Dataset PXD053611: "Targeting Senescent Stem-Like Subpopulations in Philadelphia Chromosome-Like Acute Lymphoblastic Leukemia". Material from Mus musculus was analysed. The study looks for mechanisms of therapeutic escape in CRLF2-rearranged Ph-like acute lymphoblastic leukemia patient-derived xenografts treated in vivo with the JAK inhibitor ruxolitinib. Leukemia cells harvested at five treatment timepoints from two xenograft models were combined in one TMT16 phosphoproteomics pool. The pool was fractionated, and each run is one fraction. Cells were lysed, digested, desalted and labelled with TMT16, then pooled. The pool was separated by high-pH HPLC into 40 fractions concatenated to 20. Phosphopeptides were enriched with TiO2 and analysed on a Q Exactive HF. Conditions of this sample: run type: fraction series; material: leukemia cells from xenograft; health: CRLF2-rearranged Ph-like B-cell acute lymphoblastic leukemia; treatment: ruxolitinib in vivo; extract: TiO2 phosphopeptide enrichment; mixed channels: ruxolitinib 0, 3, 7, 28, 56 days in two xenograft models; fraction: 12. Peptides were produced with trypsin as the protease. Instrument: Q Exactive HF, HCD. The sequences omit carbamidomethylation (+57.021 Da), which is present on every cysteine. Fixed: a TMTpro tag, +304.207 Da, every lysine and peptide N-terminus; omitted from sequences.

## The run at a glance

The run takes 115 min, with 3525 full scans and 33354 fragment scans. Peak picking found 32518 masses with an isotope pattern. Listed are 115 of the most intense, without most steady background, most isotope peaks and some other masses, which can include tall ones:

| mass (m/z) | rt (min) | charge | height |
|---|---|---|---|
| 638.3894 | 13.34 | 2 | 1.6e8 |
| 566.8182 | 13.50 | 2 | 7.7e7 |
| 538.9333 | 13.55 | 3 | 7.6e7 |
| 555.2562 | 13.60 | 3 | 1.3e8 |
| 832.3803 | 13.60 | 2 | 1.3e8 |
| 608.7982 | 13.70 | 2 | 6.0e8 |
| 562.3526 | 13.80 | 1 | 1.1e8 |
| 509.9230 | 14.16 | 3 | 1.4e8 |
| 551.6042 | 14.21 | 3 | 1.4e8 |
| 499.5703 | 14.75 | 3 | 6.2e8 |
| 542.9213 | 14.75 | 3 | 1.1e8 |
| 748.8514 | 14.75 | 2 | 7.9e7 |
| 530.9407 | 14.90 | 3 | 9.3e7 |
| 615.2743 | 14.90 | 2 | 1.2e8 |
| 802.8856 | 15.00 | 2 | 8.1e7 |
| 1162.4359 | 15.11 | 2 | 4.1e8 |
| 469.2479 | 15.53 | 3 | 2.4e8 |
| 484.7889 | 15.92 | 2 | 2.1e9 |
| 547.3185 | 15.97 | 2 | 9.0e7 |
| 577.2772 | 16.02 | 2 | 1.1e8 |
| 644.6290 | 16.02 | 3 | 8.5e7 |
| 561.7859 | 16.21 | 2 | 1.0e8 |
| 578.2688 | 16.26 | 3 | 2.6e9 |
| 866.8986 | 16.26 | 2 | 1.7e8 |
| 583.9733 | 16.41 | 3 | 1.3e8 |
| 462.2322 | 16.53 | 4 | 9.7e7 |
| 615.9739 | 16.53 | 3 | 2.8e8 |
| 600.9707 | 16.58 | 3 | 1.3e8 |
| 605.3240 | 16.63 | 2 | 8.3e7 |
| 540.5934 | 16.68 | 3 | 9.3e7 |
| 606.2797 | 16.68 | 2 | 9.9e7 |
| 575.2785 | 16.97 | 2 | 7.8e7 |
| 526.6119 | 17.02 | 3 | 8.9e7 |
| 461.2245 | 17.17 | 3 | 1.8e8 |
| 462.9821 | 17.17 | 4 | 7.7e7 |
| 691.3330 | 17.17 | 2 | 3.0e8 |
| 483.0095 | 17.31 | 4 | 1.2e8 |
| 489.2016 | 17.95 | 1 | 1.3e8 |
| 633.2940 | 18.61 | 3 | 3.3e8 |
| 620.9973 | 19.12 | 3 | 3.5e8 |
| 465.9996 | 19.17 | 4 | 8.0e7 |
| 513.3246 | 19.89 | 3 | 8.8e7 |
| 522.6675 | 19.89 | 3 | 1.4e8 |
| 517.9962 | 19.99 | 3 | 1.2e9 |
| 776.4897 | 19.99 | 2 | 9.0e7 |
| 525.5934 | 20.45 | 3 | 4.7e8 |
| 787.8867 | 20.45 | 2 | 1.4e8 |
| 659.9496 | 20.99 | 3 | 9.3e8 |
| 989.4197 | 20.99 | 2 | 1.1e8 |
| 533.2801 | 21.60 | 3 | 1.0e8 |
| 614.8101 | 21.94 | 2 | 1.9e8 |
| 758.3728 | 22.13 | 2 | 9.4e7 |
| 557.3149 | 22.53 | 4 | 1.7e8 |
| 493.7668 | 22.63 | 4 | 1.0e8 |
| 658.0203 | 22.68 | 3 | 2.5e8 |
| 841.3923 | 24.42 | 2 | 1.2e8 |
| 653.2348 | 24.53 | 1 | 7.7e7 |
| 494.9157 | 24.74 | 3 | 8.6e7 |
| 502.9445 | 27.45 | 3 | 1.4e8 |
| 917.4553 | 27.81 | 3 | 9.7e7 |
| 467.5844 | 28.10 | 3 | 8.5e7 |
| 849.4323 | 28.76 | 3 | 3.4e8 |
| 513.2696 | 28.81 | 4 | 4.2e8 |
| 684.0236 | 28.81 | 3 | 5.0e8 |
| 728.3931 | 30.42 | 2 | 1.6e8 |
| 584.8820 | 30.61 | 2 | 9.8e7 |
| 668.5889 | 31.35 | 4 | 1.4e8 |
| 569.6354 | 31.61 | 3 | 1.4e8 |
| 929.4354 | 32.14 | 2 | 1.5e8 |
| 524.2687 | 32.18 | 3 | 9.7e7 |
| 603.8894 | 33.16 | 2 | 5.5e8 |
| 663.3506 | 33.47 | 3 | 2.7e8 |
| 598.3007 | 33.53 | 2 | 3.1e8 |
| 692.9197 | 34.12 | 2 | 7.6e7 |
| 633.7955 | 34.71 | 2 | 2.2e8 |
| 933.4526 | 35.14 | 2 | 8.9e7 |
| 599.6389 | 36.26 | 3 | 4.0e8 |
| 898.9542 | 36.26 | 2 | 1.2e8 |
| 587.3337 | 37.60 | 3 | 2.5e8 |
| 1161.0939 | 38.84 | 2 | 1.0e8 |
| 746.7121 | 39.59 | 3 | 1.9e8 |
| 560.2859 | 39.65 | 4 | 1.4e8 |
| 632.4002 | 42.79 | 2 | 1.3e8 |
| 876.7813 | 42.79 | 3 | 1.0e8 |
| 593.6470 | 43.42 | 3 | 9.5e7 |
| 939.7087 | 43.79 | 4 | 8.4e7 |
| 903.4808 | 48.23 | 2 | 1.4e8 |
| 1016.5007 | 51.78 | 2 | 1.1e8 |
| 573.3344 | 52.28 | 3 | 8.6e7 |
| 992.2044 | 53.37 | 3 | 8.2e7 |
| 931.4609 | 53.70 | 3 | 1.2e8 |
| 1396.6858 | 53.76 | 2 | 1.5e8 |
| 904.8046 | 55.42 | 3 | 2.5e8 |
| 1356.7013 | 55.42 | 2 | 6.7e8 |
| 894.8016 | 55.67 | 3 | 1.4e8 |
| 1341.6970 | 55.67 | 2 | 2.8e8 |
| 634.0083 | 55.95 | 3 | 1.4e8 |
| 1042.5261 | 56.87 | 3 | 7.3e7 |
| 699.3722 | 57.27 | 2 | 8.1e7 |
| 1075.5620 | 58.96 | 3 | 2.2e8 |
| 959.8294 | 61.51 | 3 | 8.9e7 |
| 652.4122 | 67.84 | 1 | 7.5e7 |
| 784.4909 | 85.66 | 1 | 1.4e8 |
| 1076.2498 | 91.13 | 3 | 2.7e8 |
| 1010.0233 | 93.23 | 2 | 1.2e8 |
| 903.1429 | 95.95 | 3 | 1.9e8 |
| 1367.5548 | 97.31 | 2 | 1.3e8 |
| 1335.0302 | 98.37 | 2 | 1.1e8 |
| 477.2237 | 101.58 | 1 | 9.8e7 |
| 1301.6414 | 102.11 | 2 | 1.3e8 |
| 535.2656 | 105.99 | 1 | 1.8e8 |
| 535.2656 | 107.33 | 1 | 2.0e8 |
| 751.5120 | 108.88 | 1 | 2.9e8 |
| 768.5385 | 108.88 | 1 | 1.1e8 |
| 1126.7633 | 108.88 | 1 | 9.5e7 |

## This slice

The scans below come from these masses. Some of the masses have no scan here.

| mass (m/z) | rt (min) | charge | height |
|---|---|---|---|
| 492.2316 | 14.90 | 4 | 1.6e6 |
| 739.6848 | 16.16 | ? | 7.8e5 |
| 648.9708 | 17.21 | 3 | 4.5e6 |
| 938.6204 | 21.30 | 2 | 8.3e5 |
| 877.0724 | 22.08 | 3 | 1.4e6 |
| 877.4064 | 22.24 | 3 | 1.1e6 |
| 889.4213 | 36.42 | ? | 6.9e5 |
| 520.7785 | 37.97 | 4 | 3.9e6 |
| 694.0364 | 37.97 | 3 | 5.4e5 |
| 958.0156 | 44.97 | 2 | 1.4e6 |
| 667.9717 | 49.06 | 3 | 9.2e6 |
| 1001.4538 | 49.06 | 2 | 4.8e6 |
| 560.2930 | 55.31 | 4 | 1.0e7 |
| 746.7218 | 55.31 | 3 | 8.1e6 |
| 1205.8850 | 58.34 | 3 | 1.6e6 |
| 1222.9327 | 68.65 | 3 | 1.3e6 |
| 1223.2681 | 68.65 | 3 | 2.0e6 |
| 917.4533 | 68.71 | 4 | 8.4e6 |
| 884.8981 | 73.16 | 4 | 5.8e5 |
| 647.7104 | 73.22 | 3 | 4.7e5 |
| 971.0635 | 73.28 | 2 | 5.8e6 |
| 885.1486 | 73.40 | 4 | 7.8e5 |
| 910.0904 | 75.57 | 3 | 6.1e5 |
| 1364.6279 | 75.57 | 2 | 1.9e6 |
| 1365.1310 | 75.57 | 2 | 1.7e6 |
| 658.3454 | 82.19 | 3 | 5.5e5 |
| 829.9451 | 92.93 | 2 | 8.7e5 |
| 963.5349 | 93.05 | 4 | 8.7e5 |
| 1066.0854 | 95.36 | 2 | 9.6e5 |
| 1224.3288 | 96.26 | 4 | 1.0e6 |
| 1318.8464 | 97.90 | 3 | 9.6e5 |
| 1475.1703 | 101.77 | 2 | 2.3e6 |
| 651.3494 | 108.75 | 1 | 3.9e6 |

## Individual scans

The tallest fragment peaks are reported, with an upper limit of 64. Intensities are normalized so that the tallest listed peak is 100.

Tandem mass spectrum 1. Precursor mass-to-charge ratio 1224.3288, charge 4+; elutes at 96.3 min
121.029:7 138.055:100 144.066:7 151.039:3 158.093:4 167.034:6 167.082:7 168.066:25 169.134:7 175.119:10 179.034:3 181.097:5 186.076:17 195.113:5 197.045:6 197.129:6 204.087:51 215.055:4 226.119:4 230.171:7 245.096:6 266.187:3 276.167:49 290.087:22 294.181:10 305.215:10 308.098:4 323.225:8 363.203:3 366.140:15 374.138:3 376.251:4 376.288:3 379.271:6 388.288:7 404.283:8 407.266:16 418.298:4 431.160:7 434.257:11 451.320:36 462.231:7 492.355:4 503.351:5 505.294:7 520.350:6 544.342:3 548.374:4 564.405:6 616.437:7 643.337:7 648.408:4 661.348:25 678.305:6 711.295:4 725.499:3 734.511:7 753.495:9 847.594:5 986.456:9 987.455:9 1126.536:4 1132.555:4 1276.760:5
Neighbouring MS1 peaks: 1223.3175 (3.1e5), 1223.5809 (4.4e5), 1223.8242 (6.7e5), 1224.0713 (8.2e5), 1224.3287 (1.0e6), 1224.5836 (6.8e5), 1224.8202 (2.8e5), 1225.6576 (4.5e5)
Possible peptides: unassigned

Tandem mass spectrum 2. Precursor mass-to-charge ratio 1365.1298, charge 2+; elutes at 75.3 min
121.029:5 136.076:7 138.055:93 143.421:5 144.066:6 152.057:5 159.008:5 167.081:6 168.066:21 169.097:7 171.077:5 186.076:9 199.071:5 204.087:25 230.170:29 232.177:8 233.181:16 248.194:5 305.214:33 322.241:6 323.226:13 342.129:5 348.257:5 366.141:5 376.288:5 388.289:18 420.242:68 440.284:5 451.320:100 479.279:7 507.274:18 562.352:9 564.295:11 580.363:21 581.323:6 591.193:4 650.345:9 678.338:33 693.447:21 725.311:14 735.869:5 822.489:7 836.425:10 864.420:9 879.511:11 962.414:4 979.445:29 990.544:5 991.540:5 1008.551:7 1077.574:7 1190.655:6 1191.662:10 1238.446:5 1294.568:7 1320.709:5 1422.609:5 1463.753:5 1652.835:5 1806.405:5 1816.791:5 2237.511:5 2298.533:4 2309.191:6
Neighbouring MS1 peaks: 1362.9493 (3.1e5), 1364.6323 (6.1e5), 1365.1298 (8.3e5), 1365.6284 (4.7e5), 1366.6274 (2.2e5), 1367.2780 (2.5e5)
Possible peptides: {"DSGNWDTSGSELS(ph)EGELEK via the M+1 peak": 0.95}
Identified fragments: {"y1 +K": 451.32, "y2 +E": 580.36, "y3 +L": 693.45, "y4 +E": 822.49, "y5 +G": 879.51, "y6 +E": 1008.55, "b1 +D": 420.24, "b2 +S": 507.27, "b3 +G": 564.30, "b4 +N": 678.34, "b5 +W": 864.42, "b6 +D": 979.45, "y2-H2O": 562.35, "y6-H2O": 990.54, "y7-H3PO4": 1077.57, "y8-H3PO4": 1190.66, "y11-H3PO4": 1463.75, "b6-NH3": 962.41, "b11-H2O": 1422.61, "a2": 479.28, "a4": 650.35, "a5": 836.43, "whole tag": 305.21, "y6-H2O 13C": 991.54, "y8-H3PO4 13C": 1191.66}

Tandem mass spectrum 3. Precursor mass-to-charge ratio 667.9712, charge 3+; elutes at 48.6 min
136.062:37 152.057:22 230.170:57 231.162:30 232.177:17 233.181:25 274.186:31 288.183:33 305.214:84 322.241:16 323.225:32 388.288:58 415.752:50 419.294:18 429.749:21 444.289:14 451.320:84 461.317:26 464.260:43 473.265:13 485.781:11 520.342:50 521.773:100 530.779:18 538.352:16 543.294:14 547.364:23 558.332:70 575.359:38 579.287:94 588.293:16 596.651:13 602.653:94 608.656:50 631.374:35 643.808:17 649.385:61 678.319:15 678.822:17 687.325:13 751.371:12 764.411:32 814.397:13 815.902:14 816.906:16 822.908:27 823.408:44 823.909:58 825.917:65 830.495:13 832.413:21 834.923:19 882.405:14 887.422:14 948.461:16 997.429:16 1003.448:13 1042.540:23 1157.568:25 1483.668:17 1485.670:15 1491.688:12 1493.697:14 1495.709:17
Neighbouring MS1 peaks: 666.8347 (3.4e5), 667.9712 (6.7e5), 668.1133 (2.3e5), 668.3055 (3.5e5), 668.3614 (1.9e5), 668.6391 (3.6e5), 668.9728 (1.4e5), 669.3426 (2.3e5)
Possible peptides: {"RNPWS(ph)DDES(ph)K": 0.99}
Identified fragments: {"y1 +K": 451.32, "b1 +R": 461.32, "b1++": 231.16, "b2 +N": 575.36, "b2++": 288.18, "b4++ +PW": 429.75, "y2-H3PO4": 520.34, "y3-H3PO4": 649.39, "y4-H3PO4": 764.41, "b2-NH3": 558.33, "b5-H3PO4++": 464.26, "b6-H3PO4": 1042.54, "b6-H3PO4++": 521.77, "b7-H3PO4": 1157.57, "b7-H3PO4++": 579.29, "b8-H3PO4++": 643.81, "a2": 547.36, "whole tag": 305.21}

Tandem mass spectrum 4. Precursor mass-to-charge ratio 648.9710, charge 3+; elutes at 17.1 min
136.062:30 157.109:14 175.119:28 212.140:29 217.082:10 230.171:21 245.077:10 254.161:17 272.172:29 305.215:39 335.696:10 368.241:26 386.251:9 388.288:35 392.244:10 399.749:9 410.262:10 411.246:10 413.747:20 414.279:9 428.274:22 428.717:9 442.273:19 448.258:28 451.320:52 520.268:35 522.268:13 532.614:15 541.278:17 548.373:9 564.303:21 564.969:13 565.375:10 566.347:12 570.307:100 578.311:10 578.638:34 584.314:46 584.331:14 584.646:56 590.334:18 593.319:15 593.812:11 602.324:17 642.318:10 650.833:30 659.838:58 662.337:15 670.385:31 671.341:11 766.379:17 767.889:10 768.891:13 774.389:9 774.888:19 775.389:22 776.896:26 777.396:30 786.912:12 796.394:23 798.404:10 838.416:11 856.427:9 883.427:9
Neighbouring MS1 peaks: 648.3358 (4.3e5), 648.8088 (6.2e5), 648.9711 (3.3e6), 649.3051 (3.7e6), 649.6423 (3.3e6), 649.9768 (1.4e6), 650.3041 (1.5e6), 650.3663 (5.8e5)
Possible peptides: {"HLDRS(ph)PES(ph)ERPR via the M+2 peak": 0.99}
Identified fragments: {"y1 +R": 175.12, "y2 +P": 272.17, "y3 +R": 428.27, "b1 +H": 442.27, "b3 +LD": 670.39, "b3++": 335.70, "b4++ +R": 413.75, "y1-H2O": 157.11, "y2-H2O": 254.16, "y3-H2O": 410.26, "y3-NH3": 411.25, "b5-H3PO4++": 448.26, "a1": 414.28, "whole tag": 305.22}

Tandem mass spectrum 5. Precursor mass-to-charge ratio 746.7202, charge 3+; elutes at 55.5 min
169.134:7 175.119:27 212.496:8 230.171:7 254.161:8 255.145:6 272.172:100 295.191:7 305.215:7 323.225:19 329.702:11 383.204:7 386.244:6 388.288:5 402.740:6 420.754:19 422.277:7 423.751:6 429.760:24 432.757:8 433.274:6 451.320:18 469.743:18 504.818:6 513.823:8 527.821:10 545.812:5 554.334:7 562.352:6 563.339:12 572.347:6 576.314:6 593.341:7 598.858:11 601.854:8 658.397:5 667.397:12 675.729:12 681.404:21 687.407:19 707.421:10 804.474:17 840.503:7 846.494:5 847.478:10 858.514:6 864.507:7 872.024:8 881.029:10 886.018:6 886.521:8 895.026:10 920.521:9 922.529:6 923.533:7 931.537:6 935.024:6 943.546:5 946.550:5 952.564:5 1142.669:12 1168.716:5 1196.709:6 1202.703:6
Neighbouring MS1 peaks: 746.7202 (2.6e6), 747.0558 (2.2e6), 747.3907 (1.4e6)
Possible peptides: {"QRS(ph)LS(ph)PVAAPPLREPR": 0.99}
Identified fragments: {"y1 +R": 175.12, "y2 +P": 272.17, "y7": 864.51, "y7++": 432.76, "y11": 1202.70, "y11++": 601.85, "b1 +Q": 433.27, "b2++ +R": 295.19, "y2-H2O": 254.16, "y2-NH3": 255.15, "y3-H2O": 383.20, "y7-H2O": 846.49, "y7-NH3": 847.48, "y7-H2O++": 423.75, "y11-NH3++": 593.34, "b2-NH3": 572.35, "b3-H3PO4": 658.40, "b3-H3PO4++": 329.70, "b4-H3PO4++": 386.24, "b5-H3PO4++": 469.74, "whole tag": 305.22}

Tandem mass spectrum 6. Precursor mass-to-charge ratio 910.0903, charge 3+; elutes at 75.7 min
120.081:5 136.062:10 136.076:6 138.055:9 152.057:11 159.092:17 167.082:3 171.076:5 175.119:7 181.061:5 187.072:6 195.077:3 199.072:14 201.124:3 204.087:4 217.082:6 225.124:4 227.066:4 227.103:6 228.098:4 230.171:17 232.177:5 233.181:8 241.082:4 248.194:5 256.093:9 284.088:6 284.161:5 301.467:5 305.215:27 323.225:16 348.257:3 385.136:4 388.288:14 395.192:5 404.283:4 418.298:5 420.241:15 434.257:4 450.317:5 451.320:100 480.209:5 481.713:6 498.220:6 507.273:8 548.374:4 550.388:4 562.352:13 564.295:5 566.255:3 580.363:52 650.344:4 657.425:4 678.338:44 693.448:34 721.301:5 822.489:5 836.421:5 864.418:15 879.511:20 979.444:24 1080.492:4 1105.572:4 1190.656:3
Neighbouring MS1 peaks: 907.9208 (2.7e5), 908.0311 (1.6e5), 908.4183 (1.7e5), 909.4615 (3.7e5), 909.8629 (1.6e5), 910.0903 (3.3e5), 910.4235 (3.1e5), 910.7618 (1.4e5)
Possible peptides: {"DSGNWDTSGSELS(ph)EGELEK": 0.55, "DSGNWDTS(ph)GSELSEGELEK": 0.25, "DSGNWDTSGS(ph)ELSEGELEK": 0.15}
The site of the modification is ambiguous.
Identified fragments (best match): {"y1 +K": 451.32, "y2 +E": 580.36, "y3 +L": 693.45, "y4 +E": 822.49, "y5 +G": 879.51, "b1 +D": 420.24, "b2 +S": 507.27, "b3 +G": 564.30, "b4 +N": 678.34, "b5 +W": 864.42, "b6 +D": 979.44, "b7 +T": 1080.49, "y2-H2O": 562.35, "y8-H3PO4": 1190.66, "a4": 650.34, "a5": 836.42, "EG internal": 187.07, "DT-H2O internal": 199.07, "DT internal": 217.08, "Imm-W": 159.09, "whole tag": 305.22}

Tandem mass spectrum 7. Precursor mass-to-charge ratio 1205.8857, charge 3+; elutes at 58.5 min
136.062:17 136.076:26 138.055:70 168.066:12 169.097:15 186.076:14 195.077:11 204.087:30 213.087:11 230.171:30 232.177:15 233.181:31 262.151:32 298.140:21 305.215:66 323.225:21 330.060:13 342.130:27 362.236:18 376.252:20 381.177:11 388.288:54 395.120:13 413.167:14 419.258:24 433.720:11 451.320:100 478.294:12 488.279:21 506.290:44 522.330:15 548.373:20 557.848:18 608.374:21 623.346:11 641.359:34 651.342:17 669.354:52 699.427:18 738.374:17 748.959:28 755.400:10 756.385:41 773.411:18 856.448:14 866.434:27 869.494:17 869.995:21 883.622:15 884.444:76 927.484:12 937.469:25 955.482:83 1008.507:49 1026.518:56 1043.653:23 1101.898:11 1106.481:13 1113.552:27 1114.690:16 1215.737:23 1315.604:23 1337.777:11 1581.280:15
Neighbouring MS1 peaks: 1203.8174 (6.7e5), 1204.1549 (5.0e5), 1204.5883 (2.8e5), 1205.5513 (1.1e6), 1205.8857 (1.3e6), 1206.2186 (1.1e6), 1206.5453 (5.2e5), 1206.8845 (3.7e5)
Possible peptides: not identified

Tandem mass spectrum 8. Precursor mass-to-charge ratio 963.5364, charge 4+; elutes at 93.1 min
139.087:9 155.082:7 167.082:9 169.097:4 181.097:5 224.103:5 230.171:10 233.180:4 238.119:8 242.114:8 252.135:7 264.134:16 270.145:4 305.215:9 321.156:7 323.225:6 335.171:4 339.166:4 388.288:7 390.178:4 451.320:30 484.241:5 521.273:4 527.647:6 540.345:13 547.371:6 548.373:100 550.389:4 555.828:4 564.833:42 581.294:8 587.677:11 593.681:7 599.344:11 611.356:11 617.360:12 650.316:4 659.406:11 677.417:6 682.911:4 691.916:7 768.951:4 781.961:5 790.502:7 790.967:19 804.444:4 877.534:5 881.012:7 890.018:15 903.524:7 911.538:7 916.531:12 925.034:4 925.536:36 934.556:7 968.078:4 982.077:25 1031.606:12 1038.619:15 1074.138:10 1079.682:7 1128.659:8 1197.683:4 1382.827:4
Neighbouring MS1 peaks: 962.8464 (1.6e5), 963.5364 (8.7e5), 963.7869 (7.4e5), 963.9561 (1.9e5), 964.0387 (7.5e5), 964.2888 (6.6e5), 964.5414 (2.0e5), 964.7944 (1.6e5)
Possible peptides: {"RKADTTTPTPTAILAPGSPAS(ph)PPGSLEPK": 0.80, "RKADTTTPTPTAILAPGS(ph)PASPPGSLEPK": 0.15}
The site of the modification is ambiguous.
Identified fragments (best match): {"y1 +K": 451.32, "y2 +P": 548.37, "y3 +E": 677.42, "y4 +L": 790.50, "y5 +S": 877.53, "y6 +G": 934.56, "y7 +P": 1031.61, "y8 +P": 1128.66, "y8++": 564.83, "b4": 1079.68, "b4++": 540.35, "b7 +TTT": 1382.83, "b7++": 691.92, "b9++ +PT": 790.97, "b9+++": 527.65, "b11++ +PT": 890.02, "b11+++": 593.68, "b12++ +A": 925.54, "b12+++": 617.36, "b13++ +I": 982.08, "b14++ +L": 1038.62, "b15++ +A": 1074.14, "y3-H2O": 659.41, "y8-H2O++": 555.83, "y9-H3PO4": 1197.68, "y9-H3PO4++": 599.34, "b7-H2O++": 682.91, "b9-H2O++": 781.96, "b11-H2O++": 881.01, "PG internal": 155.08, "AP internal": 169.10, "PGS-H2O internal": 224.10, "PGS internal": 242.11, "PPG internal": 252.14, "PTA internal": 270.15, "PGSP internal": 339.17, "PGSLE internal": 484.24, "PPGSLE internal": 581.29, "whole tag": 305.22}

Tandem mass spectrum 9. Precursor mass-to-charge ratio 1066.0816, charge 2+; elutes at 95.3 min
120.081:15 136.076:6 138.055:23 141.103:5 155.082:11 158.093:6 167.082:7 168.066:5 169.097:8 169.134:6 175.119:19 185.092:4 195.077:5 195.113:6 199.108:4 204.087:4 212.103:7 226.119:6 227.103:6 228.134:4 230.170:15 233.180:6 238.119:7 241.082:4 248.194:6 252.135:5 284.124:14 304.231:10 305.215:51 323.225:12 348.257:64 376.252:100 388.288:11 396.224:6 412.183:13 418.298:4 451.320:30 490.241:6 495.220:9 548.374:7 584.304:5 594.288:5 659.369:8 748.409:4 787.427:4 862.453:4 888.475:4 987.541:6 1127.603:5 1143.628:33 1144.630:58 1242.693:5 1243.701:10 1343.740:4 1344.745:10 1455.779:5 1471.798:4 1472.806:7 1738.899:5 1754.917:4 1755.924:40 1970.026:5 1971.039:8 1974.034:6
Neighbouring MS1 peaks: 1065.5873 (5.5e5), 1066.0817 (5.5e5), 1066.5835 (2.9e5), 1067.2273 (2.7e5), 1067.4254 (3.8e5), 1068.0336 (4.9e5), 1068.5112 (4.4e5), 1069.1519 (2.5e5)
Possible peptides: {"APGEQTVPALNLQNAFR via the M+1 peak": 0.75}
Identified fragments: {"y1 +R": 175.12, "y6": 748.41, "y7 +N": 862.45, "y10 +PAL": 1143.63, "y11 +V": 1242.69, "y12 +T": 1343.74, "y13 +Q": 1471.80, "y16 +PGE": 1754.92, "b1 +A": 376.25, "b4 +PGE": 659.37, "b5 +Q": 787.43, "b6 +T": 888.48, "b7 +V": 987.54, "y1-NH3": 158.09, "y4-NH3": 490.24, "a1": 348.26, "PGE internal": 284.12, "PALN internal": 396.22, "PGEQ internal": 412.18, "Imm-F": 120.08, "whole tag": 305.22, "y10 13C": 1144.63, "y11 13C": 1243.70, "y12 13C": 1344.75, "y13 13C": 1472.81, "y16 13C": 1755.92}

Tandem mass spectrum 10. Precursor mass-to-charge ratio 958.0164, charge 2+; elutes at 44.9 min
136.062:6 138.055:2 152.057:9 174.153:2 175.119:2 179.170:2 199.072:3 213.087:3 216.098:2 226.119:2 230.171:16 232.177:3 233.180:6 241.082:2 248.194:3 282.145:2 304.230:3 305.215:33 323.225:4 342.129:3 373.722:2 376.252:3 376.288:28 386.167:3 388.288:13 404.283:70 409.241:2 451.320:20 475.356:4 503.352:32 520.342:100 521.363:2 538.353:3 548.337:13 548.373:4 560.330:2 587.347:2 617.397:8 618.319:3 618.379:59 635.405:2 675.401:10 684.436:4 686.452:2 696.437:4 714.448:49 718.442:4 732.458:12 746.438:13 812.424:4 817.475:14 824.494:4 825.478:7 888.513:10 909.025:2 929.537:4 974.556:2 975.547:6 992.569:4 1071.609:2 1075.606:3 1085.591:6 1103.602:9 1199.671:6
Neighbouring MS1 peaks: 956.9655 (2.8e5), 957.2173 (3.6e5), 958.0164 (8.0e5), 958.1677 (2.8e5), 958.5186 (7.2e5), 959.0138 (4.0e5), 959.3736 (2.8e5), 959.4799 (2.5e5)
Possible peptides: {"VVN(deam)GAAAS(ph)QPPSK": 0.80}
Identified fragments: {"y1 +K": 451.32, "y2 +S": 538.35, "y3 +P": 635.41, "y4 +P": 732.46, "b1 +V": 404.28, "b2 +V": 503.35, "b3 +N(deam)": 618.38, "b4 +G": 675.40, "b5 +A": 746.44, "b6 +A": 817.48, "b7 +A": 888.51, "y2-H2O": 520.34, "y3-H2O": 617.40, "y4-H2O": 714.45, "y6-H3PO4": 929.54, "y8-H3PO4": 1071.61, "y10-H3PO4": 1199.67, "b9-H3PO4": 1085.59, "a1": 376.29, "a2": 475.36, "a5": 718.44, "p-H3PO4++": 909.03, "QP internal": 226.12, "PPS internal": 282.15, "whole tag": 305.22}

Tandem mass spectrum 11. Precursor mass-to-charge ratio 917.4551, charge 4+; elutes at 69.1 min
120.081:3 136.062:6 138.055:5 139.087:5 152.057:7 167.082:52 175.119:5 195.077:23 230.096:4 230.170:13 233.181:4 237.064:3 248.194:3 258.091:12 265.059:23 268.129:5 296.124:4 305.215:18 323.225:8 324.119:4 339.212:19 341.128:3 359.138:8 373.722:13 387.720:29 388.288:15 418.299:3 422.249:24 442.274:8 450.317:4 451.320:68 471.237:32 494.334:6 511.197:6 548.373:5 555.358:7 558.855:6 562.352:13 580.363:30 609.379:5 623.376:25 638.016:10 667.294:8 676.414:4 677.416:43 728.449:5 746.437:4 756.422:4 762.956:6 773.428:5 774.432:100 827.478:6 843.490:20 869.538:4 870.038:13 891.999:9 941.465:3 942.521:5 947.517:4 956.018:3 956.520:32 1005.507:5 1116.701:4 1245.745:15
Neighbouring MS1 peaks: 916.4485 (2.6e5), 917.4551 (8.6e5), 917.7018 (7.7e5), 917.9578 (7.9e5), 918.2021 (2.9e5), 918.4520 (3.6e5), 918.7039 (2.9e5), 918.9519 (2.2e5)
Possible peptides: {"HIKEEPLS(ph)EEEPCTSTAVPS(ph)PEK": 0.99}
Identified fragments: {"y1 +K": 451.32, "y2 +E": 580.36, "y3 +P": 677.42, "y3++": 339.21, "y5 +PS(ph)": 941.47, "y5++": 471.24, "b1 +H": 442.27, "b2 +I": 555.36, "b3++ +K": 494.33, "b4 +E": 1116.70, "b4++": 558.86, "b5 +E": 1245.75, "b5++": 623.38, "b7++ +PL": 728.45, "b11++": 1005.51, "y2-H2O": 562.35, "y4-H3PO4": 746.44, "y4-H3PO4++": 373.72, "y5-H3PO4": 843.49, "y5-H3PO4++": 422.25, "b8-H3PO4++": 762.96, "b9-H3PO4++": 827.48, "b10-H3PO4++": 892.00, "b11-H3PO4++": 956.52, "PC-CO internal": 230.10, "PS(ph)-CO internal": 237.06, "PC internal": 258.09, "PS(ph) internal": 265.06, "PCT-H2O internal": 341.13, "PCT internal": 359.14, "whole tag": 305.22}

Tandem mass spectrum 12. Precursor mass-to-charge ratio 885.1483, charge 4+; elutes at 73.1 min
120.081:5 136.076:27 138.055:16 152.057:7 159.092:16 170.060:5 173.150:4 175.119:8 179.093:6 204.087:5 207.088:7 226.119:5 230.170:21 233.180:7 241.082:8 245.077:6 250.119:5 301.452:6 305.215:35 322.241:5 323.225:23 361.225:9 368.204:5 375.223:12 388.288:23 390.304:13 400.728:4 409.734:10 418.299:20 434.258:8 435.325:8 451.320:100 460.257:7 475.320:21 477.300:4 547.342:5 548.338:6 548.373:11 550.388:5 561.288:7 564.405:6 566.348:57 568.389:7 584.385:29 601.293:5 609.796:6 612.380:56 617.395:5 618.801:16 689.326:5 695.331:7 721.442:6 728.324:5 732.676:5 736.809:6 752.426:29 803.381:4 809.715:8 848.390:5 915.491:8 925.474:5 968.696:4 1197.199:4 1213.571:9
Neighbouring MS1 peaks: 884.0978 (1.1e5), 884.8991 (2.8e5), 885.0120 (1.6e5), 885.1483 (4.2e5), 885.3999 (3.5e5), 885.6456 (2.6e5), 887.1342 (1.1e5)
Possible peptides: {"IGHHS(ph)TSDDSSAYRS(ph)VDEVNYWDK via the M+1 peak": 0.20, "IGHHS(ph)TSDDSS(ph)AYRSVDEVNYWDK via the M+1 peak": 0.20, "IGHHS(ph)TSDDS(ph)SAYRSVDEVNYWDK via the M+1 peak": 0.20, "IGHHS(ph)TSDDSSAY(ph)RSVDEVNYWDK via the M+1 peak": 0.20}
The site of the modification is ambiguous.
Identified fragments (best match): {"y1 +K": 451.32, "y2 +D": 566.35, "y3 +W": 752.43, "y4 +Y": 915.49, "b1 +I": 418.30, "b2 +G": 475.32, "b3 +H": 612.38, "b4++ +H": 375.22, "y2-H2O": 548.34, "y3-NH3++": 368.20, "b5-H3PO4++": 409.73, "b6-H3PO4++": 460.26, "b8-H3PO4++": 561.29, "b9-H3PO4++": 618.80, "a1": 390.30, "a3": 584.39, "DE internal": 245.08, "Imm-Y": 136.08, "Imm-W": 159.09, "whole tag": 305.22}

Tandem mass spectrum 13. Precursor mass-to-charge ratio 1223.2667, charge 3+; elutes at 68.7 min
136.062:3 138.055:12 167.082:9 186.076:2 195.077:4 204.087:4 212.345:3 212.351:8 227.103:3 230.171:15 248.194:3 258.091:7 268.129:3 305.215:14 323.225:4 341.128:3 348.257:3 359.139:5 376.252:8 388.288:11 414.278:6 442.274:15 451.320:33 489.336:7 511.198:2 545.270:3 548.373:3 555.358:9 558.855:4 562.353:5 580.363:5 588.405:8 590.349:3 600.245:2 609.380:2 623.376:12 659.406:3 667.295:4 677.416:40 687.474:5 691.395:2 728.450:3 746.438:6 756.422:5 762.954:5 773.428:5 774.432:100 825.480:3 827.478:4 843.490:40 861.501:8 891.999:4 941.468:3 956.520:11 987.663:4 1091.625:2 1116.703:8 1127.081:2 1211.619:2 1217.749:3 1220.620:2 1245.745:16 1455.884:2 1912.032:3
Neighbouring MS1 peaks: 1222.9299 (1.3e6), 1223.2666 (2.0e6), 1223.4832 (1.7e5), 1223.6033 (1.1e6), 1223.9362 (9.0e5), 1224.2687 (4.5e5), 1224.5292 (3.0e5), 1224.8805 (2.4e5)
Possible peptides: {"HIKEEPLS(ph)EEEPCTSTAVPS(ph)PEK via the M+1 peak": 0.98}
Identified fragments: {"y1 +K": 451.32, "y2 +E": 580.36, "y3 +P": 677.42, "y5 +PS(ph)": 941.47, "b1 +H": 442.27, "b2 +I": 555.36, "b3 +K": 987.66, "b4 +E": 1116.70, "b4++": 558.86, "b5 +E": 1245.75, "b5++": 623.38, "b7 +PL": 1455.88, "b7++": 728.45, "y2-H2O": 562.35, "y3-H2O": 659.41, "y4-H3PO4": 746.44, "y5-H3PO4": 843.49, "b8-H3PO4++": 762.95, "b9-H3PO4++": 827.48, "b10-H3PO4++": 892.00, "b11-H3PO4": 1912.03, "b11-H3PO4++": 956.52, "a1": 414.28, "a5": 1217.75, "EP internal": 227.10, "PC internal": 258.09, "PCT-H2O internal": 341.13, "PCT internal": 359.14, "KEE internal": 691.40, "whole tag": 305.22}

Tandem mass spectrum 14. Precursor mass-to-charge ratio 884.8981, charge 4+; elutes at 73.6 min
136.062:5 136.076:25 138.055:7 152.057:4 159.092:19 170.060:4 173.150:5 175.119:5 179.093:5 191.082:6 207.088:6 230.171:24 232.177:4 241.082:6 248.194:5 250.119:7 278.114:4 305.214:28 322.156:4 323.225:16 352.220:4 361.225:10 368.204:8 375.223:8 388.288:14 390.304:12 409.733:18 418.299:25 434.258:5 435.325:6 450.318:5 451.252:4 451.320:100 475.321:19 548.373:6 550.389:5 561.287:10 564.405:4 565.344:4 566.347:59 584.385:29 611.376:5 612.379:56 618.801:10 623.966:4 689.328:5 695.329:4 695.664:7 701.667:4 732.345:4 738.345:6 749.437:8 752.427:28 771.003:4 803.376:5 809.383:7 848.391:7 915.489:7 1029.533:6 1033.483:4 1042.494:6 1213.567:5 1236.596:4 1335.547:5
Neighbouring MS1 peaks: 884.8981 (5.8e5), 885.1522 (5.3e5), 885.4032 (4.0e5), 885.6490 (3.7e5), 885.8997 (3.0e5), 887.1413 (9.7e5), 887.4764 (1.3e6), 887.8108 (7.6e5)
Possible peptides: {"IGHHS(ph)TSDDSSAYRS(ph)VDEVNYWDK": 0.25, "IGHHS(ph)TSDDS(ph)SAYRSVDEVNYWDK": 0.25, "IGHHS(ph)TSDDSS(ph)AYRSVDEVNYWDK": 0.20, "IGHHS(ph)TSDDSSAY(ph)RSVDEVNYWDK": 0.15}
The site of the modification is ambiguous.
Identified fragments (best match): {"y1 +K": 451.32, "y2 +D": 566.35, "y3 +W": 752.43, "y4 +Y": 915.49, "y5 +N": 1029.53, "b1 +I": 418.30, "b2 +G": 475.32, "b3 +H": 612.38, "b4 +H": 749.44, "b4++": 375.22, "y3-NH3++": 368.20, "b5-H3PO4++": 409.73, "b8-H3PO4++": 561.29, "b9-H3PO4": 1236.60, "b9-H3PO4++": 618.80, "a1": 390.30, "a3": 584.39, "NY-CO internal": 250.12, "NY internal": 278.11, "Imm-Y": 136.08, "Imm-W": 159.09, "whole tag": 305.21}

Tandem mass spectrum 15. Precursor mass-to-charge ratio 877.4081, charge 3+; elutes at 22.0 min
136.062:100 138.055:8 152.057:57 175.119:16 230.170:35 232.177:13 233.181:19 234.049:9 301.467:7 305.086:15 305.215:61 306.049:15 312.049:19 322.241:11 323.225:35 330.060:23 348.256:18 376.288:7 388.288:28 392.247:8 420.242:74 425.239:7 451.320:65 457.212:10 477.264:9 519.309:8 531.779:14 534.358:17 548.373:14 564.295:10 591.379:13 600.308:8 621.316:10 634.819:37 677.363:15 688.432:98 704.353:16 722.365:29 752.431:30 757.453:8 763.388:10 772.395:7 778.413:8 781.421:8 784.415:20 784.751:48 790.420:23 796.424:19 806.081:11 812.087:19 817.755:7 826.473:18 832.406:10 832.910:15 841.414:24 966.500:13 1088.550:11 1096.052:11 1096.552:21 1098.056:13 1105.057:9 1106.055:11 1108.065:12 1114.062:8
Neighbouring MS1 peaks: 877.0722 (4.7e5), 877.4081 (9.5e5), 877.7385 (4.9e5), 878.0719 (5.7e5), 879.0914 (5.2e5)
Possible peptides: {"DGSGTPSRHS(ph)LSGSS(ph)PGM(ox)K via the M+1 peak": 0.50, "DGSGTPSRHS(ph)LSGS(ph)SPGM(ox)K via the M+1 peak": 0.20, "DGSGTPSRHSLSGS(ph)S(ph)P(ox)GMK via the M+1 peak": 0.05}
The site of the modification is ambiguous.
Identified fragments (best match): {"y1 +K": 451.32, "y4 +PGM(ox)": 752.43, "b1 +D": 420.24, "b2 +G": 477.26, "b3 +S": 564.30, "b4 +G": 621.32, "b5 +T": 722.37, "b8++ +PSR": 531.78, "b9++ +H": 600.31, "y2-CH4SO": 534.36, "y3-CH4SO": 591.38, "y4-CH4SO": 688.43, "b5-H2O": 704.35, "b10-H3PO4++": 634.82, "b13-H3PO4++": 763.39, "a1": 392.25, "whole tag": 305.22}

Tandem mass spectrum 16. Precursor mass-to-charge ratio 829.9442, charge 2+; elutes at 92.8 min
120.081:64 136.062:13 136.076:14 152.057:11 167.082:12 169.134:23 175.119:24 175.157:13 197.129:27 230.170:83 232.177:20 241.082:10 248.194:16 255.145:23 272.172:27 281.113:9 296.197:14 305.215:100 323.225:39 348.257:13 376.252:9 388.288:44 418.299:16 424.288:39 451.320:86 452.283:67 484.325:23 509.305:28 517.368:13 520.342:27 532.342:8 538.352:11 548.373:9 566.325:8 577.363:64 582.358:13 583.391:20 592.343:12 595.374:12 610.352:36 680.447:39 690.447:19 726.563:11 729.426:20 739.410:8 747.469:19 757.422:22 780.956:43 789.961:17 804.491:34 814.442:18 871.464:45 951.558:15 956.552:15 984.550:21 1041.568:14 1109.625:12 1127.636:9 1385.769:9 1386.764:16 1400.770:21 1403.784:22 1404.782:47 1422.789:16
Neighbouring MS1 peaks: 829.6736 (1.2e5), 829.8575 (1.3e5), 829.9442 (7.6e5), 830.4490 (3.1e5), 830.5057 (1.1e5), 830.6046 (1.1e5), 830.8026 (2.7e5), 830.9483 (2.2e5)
Possible peptides: {"FGTFGGLGS(ph)K": 0.99}
Identified fragments: {"y1 +K": 451.32, "b1 +F": 452.28, "b2 +G": 509.31, "b3 +T": 610.35, "b4 +F": 757.42, "b5 +G": 814.44, "b6 +G": 871.46, "b7 +L": 984.55, "b8 +G": 1041.57, "y2-H3PO4": 520.34, "y3-H3PO4": 577.36, "y4-H3PO4": 690.45, "y5-H3PO4": 747.47, "y6-H3PO4": 804.49, "y7-H3PO4": 951.56, "y9-H3PO4": 1109.63, "b3-H2O": 592.34, "b4-H2O": 739.41, "a1": 424.29, "a3": 582.36, "a4": 729.43, "a7": 956.55, "p-H3PO4++": 780.96, "Imm-F": 120.08, "whole tag": 305.22}

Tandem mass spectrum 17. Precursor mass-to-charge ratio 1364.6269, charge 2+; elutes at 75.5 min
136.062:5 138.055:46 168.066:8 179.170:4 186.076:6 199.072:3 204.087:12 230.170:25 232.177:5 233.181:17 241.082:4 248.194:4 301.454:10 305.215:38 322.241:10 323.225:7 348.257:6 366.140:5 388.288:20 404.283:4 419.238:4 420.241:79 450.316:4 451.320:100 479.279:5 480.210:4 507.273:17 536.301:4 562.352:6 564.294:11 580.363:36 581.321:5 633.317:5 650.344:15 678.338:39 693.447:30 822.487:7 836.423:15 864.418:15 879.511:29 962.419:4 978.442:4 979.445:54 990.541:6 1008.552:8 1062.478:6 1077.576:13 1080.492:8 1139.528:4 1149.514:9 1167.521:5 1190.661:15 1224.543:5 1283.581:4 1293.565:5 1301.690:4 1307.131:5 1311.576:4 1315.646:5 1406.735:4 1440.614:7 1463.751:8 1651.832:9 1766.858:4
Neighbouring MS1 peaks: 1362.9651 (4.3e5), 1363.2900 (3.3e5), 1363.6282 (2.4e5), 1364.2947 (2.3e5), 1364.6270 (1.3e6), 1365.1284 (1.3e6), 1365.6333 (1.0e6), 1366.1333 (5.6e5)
Possible peptides: {"DSGNWDTSGSELS(ph)EGELEK": 0.99}
Identified fragments: {"y1 +K": 451.32, "y2 +E": 580.36, "y3 +L": 693.45, "y4 +E": 822.49, "y5 +G": 879.51, "y6 +E": 1008.55, "b1 +D": 420.24, "b2 +S": 507.27, "b3 +G": 564.29, "b4 +N": 678.34, "b5 +W": 864.42, "b6 +D": 979.45, "b7 +T": 1080.49, "b8 +S": 1167.52, "b9 +G": 1224.54, "b10 +S": 1311.58, "b11 +E": 1440.61, "y2-H2O": 562.35, "y6-H2O": 990.54, "y7-H3PO4": 1077.58, "y8-H3PO4": 1190.66, "y10-H3PO4": 1406.74, "y11-H3PO4": 1463.75, "y13-H3PO4": 1651.83, "y14-H3PO4": 1766.86, "b6-NH3": 962.42, "b7-H2O": 1062.48, "b8-H2O": 1149.51, "b10-H2O": 1293.57, "a2": 479.28, "a3": 536.30, "a4": 650.34, "a5": 836.42, "a8": 1139.53, "a10": 1283.58, "p-H3PO4++": 1315.65, "whole tag": 305.22}

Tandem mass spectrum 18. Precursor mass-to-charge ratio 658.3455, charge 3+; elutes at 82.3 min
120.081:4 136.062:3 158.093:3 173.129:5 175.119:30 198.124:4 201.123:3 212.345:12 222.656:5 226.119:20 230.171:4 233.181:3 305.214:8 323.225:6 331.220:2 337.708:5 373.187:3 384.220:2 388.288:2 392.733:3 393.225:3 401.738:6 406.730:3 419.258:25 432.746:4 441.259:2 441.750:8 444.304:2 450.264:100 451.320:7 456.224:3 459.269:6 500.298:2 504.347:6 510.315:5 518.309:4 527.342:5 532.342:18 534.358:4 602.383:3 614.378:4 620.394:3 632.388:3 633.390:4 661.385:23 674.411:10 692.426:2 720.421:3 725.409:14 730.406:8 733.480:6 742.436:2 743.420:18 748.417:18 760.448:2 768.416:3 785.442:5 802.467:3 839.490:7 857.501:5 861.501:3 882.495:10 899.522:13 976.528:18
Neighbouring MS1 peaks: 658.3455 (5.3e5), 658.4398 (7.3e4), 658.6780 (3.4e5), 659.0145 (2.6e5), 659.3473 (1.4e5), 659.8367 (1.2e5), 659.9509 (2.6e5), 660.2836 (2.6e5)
Possible peptides: {"NLESIDPQFT(ph)IRR": 0.99}
Identified fragments: {"y1 +R": 175.12, "y2 +R": 331.22, "y3 +I": 444.30, "y3++": 222.66, "b1 +N": 419.26, "b2 +L": 532.34, "b3 +E": 661.39, "b4 +S": 748.42, "b5 +I": 861.50, "b6 +D": 976.53, "y1-NH3": 158.09, "y4-H3PO4": 527.34, "y5-H3PO4": 674.41, "y5-H3PO4++": 337.71, "y6-H3PO4": 802.47, "y6-H3PO4++": 401.74, "y7-H3PO4": 899.52, "y7-H3PO4++": 450.26, "b4-H2O": 730.41, "a2": 504.35, "a3": 633.39, "a4": 720.42, "SI-CO internal": 173.13, "PQ-CO internal": 198.12, "SI internal": 201.12, "PQ internal": 226.12, "PQF internal": 373.19, "Imm-F": 120.08, "whole tag": 305.21}

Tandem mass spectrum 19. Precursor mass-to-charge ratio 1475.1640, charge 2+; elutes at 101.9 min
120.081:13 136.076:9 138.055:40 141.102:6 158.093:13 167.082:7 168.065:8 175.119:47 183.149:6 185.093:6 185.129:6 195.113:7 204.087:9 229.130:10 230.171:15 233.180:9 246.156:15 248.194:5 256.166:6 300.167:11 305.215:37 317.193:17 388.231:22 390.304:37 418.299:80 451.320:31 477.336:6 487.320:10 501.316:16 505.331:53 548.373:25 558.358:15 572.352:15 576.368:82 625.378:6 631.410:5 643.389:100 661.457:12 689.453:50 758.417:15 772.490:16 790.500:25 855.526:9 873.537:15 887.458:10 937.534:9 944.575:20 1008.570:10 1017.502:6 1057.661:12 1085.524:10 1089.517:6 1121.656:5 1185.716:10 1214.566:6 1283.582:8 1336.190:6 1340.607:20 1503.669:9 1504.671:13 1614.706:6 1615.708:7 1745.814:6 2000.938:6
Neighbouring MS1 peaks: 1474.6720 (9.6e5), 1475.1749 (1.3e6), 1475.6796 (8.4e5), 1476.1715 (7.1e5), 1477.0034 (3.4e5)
Possible peptides: {"LSAITM(ox)ALQ(deam)YGS(ph)ES(ph)EEDAALAAAR": 0.55, "LSAITM(ox)ALQYGS(ph)ES(ph)EEDAALAAAR via the M+1 peak": 0.25, "LSAITM(ox)ALQY(ph)GSES(ph)EEDAALAAAR via the M+1 peak": 0.10}
Identified fragments (best match): {"y1 +R": 175.12, "y2 +A": 246.16, "y3 +A": 317.19, "y4 +A": 388.23, "y5 +L": 501.32, "y6 +A": 572.35, "y7 +A": 643.39, "y8 +D": 758.42, "y9 +E": 887.46, "b1 +L": 418.30, "b2 +S": 505.33, "b3 +A": 576.37, "b4 +I": 689.45, "b5 +T": 790.50, "b6 +M(ox)": 937.53, "b7 +A": 1008.57, "b8 +L": 1121.66, "y1-NH3": 158.09, "y2-NH3": 229.13, "y3-NH3": 300.17, "y11-H3PO4": 1085.52, "y12-H3PO4": 1214.57, "b2-H2O": 487.32, "b3-H2O": 558.36, "b5-H2O": 772.49, "b6-CH4SO": 873.54, "b7-CH4SO": 944.58, "b8-CH4SO": 1057.66, "a1": 390.30, "a2": 477.34, "a3": 548.37, "a4": 661.46, "AI internal": 185.13, "AAL internal": 256.17, "Imm-Y": 136.08, "whole tag": 305.22}

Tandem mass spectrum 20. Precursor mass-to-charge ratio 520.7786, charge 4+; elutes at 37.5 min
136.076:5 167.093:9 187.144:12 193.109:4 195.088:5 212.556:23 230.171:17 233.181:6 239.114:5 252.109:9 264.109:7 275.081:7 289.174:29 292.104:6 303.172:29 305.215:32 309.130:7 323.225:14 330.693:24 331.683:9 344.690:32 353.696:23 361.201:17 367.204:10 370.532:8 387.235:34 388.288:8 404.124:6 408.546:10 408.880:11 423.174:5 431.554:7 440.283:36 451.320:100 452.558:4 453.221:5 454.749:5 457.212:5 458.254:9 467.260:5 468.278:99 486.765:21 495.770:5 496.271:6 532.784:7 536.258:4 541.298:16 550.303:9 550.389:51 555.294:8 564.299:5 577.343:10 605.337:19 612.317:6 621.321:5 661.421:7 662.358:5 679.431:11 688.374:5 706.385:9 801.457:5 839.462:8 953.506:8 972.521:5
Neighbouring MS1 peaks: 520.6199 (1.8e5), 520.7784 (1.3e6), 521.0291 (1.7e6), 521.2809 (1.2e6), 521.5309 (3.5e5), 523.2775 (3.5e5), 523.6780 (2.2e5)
Possible peptides: {"YHTINGHNCEVK": 0.99}
Identified fragments: {"y1 +K": 451.32, "y2 +V": 550.39, "y3 +E": 679.43, "y4 +C": 839.46, "y5 +N": 953.51, "b1 +Y": 468.28, "b2 +H": 605.34, "b2++": 303.17, "b3 +T": 706.39, "b3++": 353.70, "b5++ +IN": 467.26, "b6++ +G": 495.77, "b7++ +H": 564.30, "b8++ +N": 621.32, "y3-H2O": 661.42, "b3-H2O": 688.37, "b3-H2O++": 344.69, "b4-H2O": 801.46, "b5-H2O++": 458.25, "b6-H2O": 972.52, "b6-H2O++": 486.77, "b7-H2O++": 555.29, "b8-H2O++": 612.32, "a1": 440.28, "a2": 577.34, "GH-CO internal": 167.09, "GH internal": 195.09, "HT internal": 239.11, "HN internal": 252.11, "NC internal": 275.08, "NGH internal": 309.13, "NCE internal": 404.12, "NGHN internal": 423.17, "Imm-Y": 136.08, "whole tag": 305.22, "b6++ 13C": 496.27}

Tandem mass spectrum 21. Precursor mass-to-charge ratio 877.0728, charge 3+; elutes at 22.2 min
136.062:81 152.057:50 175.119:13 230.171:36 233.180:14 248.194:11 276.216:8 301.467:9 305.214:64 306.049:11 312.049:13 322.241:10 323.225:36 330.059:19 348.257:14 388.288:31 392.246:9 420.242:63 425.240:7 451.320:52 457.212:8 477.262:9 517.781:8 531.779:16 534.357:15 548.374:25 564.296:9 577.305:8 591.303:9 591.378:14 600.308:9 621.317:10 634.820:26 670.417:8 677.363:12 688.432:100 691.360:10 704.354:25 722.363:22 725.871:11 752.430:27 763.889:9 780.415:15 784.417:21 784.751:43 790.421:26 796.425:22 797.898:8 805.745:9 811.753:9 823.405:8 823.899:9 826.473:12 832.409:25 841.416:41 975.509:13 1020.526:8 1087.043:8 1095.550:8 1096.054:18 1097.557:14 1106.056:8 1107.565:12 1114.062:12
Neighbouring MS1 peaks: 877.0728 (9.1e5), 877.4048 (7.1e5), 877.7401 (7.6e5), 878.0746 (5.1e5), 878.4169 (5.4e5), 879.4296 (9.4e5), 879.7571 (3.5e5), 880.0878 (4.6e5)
Possible peptides: {"DGSGTPSRHS(ph)LSGSS(ph)PGM(ox)K": 0.45, "DGSGTPSRHS(ph)LS(ph)GSSPGM(ox)K": 0.25, "DGSGTPSRHS(ph)LSGS(ph)SPGM(ox)K": 0.20}
The site of the modification is ambiguous.
Identified fragments (best match): {"y1 +K": 451.32, "y4 +PGM(ox)": 752.43, "b1 +D": 420.24, "b2 +G": 477.26, "b3 +S": 564.30, "b4 +G": 621.32, "b5 +T": 722.36, "b8++ +PSR": 531.78, "b9++ +H": 600.31, "y2-CH4SO": 534.36, "y3-CH4SO": 591.38, "y4-CH4SO": 688.43, "b5-H2O": 704.35, "b9-H2O++": 591.30, "b10-H3PO4++": 634.82, "b11-H3PO4++": 691.36, "a1": 392.25, "whole tag": 305.21}

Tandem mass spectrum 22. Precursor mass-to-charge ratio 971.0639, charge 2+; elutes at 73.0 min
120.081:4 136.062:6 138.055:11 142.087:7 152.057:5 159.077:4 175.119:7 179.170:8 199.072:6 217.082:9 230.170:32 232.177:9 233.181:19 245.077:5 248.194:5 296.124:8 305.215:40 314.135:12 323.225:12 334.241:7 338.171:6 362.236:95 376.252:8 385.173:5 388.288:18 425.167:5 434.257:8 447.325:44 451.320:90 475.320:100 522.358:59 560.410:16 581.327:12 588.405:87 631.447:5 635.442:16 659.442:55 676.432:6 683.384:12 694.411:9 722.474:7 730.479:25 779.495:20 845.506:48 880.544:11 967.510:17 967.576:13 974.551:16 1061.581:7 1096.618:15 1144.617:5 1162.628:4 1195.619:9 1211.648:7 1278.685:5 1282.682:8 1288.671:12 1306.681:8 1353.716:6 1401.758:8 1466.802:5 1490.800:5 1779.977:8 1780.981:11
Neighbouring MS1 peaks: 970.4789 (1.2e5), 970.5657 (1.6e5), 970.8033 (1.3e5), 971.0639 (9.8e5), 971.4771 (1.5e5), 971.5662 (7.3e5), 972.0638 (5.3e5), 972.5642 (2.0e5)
Possible peptides: {"GILAADESTGSIAK": 0.99}
Identified fragments: {"y1 +K": 451.32, "y2 +A": 522.36, "y3 +I": 635.44, "y4 +S": 722.47, "y5 +G": 779.50, "y6 +T": 880.54, "y7 +S": 967.58, "y8 +E": 1096.62, "y9 +D": 1211.65, "y10 +A": 1282.68, "y11 +A": 1353.72, "y12 +L": 1466.80, "b1 +G": 362.24, "b2 +I": 475.32, "b3 +L": 588.41, "b4 +A": 659.44, "b5 +A": 730.48, "b6 +D": 845.51, "b7 +E": 974.55, "b8 +S": 1061.58, "b9 +T": 1162.63, "b11 +GS": 1306.68, "b13 +IA": 1490.80, "b9-H2O": 1144.62, "b11-H2O": 1288.67, "b12-H2O": 1401.76, "a1": 334.24, "a2": 447.33, "a3": 560.41, "a4": 631.45, "a11": 1278.69, "TG internal": 159.08, "ES-H2O internal": 199.07, "ES internal": 217.08, "DE internal": 245.08, "whole tag": 305.22}

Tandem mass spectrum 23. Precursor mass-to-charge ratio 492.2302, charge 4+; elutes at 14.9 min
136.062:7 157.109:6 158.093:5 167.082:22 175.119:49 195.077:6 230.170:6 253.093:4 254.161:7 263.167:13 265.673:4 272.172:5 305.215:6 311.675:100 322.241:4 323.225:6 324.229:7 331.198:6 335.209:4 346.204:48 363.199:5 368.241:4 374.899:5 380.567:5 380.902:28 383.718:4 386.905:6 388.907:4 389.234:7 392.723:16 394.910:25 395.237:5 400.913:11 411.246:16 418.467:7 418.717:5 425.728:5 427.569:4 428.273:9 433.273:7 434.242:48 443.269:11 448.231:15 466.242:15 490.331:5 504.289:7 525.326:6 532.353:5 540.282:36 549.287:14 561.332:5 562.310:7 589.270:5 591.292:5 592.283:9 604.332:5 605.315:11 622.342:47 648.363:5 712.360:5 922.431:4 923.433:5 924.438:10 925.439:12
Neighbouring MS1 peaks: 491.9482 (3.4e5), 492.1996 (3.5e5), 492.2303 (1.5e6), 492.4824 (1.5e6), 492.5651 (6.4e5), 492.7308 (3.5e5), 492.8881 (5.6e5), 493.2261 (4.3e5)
Possible peptides: {"ARHDT(ph)PDPS(ph)PPRR": 0.99}
Identified fragments: {"y1 +R": 175.12, "y3 +PR": 428.27, "y4 +P": 525.33, "y4++": 263.17, "b2 +AR": 532.35, "b3++ +H": 335.21, "b4++ +D": 392.72, "b7++ +T(ph)PD": 589.27, "y1-H2O": 157.11, "y1-NH3": 158.09, "y3-NH3": 411.25, "y6-H3PO4++": 346.20, "b4-H2O++": 383.72, "b5-H3PO4++": 434.24, "b7-H3PO4++": 540.28, "whole tag": 305.22}

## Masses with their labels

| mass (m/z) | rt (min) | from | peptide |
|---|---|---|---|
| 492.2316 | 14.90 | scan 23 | ARHDT(ph)PDPS(ph)PPRR |
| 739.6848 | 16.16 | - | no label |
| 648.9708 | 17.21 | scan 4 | HLDRS(ph)PES(ph)ERPR via the M+2 peak |
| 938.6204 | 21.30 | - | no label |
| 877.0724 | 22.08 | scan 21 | DGSGTPSRHS(ph)LSGSS(ph)PGM(ox)K (site uncertain) |
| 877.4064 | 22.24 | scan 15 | DGSGTPSRHS(ph)LSGSS(ph)PGM(ox)K via the M+1 peak (uncertain) |
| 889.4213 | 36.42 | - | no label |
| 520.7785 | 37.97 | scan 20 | YHTINGHNCEVK |
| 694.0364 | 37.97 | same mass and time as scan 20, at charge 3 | YHTINGHNCEVK |
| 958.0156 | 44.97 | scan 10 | VVN(deam)GAAAS(ph)QPPSK (uncertain) |
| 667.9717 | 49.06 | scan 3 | RNPWS(ph)DDES(ph)K |
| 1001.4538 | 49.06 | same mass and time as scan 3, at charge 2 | RNPWS(ph)DDES(ph)K |
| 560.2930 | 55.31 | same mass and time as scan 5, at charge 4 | QRS(ph)LS(ph)PVAAPPLREPR |
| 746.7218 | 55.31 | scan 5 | QRS(ph)LS(ph)PVAAPPLREPR |
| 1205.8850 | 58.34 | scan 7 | no label |
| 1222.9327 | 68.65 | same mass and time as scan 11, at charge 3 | HIKEEPLS(ph)EEEPCTSTAVPS(ph)PEK |
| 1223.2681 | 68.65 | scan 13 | HIKEEPLS(ph)EEEPCTSTAVPS(ph)PEK via the M+1 peak |
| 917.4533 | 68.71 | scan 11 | HIKEEPLS(ph)EEEPCTSTAVPS(ph)PEK |
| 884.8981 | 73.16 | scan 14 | IGHHS(ph)TSDDSSAYRS(ph)VDEVNYWDK (site uncertain) |
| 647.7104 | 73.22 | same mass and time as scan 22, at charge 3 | GILAADESTGSIAK |
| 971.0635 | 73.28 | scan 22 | GILAADESTGSIAK |
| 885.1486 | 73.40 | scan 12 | IGHHS(ph)TSDDSSAYRS(ph)VDEVNYWDK via the M+1 peak (site uncertain) |
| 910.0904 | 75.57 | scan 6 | DSGNWDTSGSELS(ph)EGELEK (site uncertain) |
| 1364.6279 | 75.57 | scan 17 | DSGNWDTSGSELS(ph)EGELEK |
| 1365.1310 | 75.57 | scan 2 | DSGNWDTSGSELS(ph)EGELEK via the M+1 peak |
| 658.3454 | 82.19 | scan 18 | NLESIDPQFT(ph)IRR |
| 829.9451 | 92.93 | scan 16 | FGTFGGLGS(ph)K |
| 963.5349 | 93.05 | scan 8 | RKADTTTPTPTAILAPGSPAS(ph)PPGSLEPK (site uncertain) |
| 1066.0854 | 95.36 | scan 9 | APGEQTVPALNLQNAFR via the M+1 peak (uncertain) |
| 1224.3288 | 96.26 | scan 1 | no label |
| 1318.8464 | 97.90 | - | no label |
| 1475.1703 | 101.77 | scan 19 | LSAITM(ox)ALQ(deam)YGS(ph)ES(ph)EEDAALAAAR (modification uncertain) |
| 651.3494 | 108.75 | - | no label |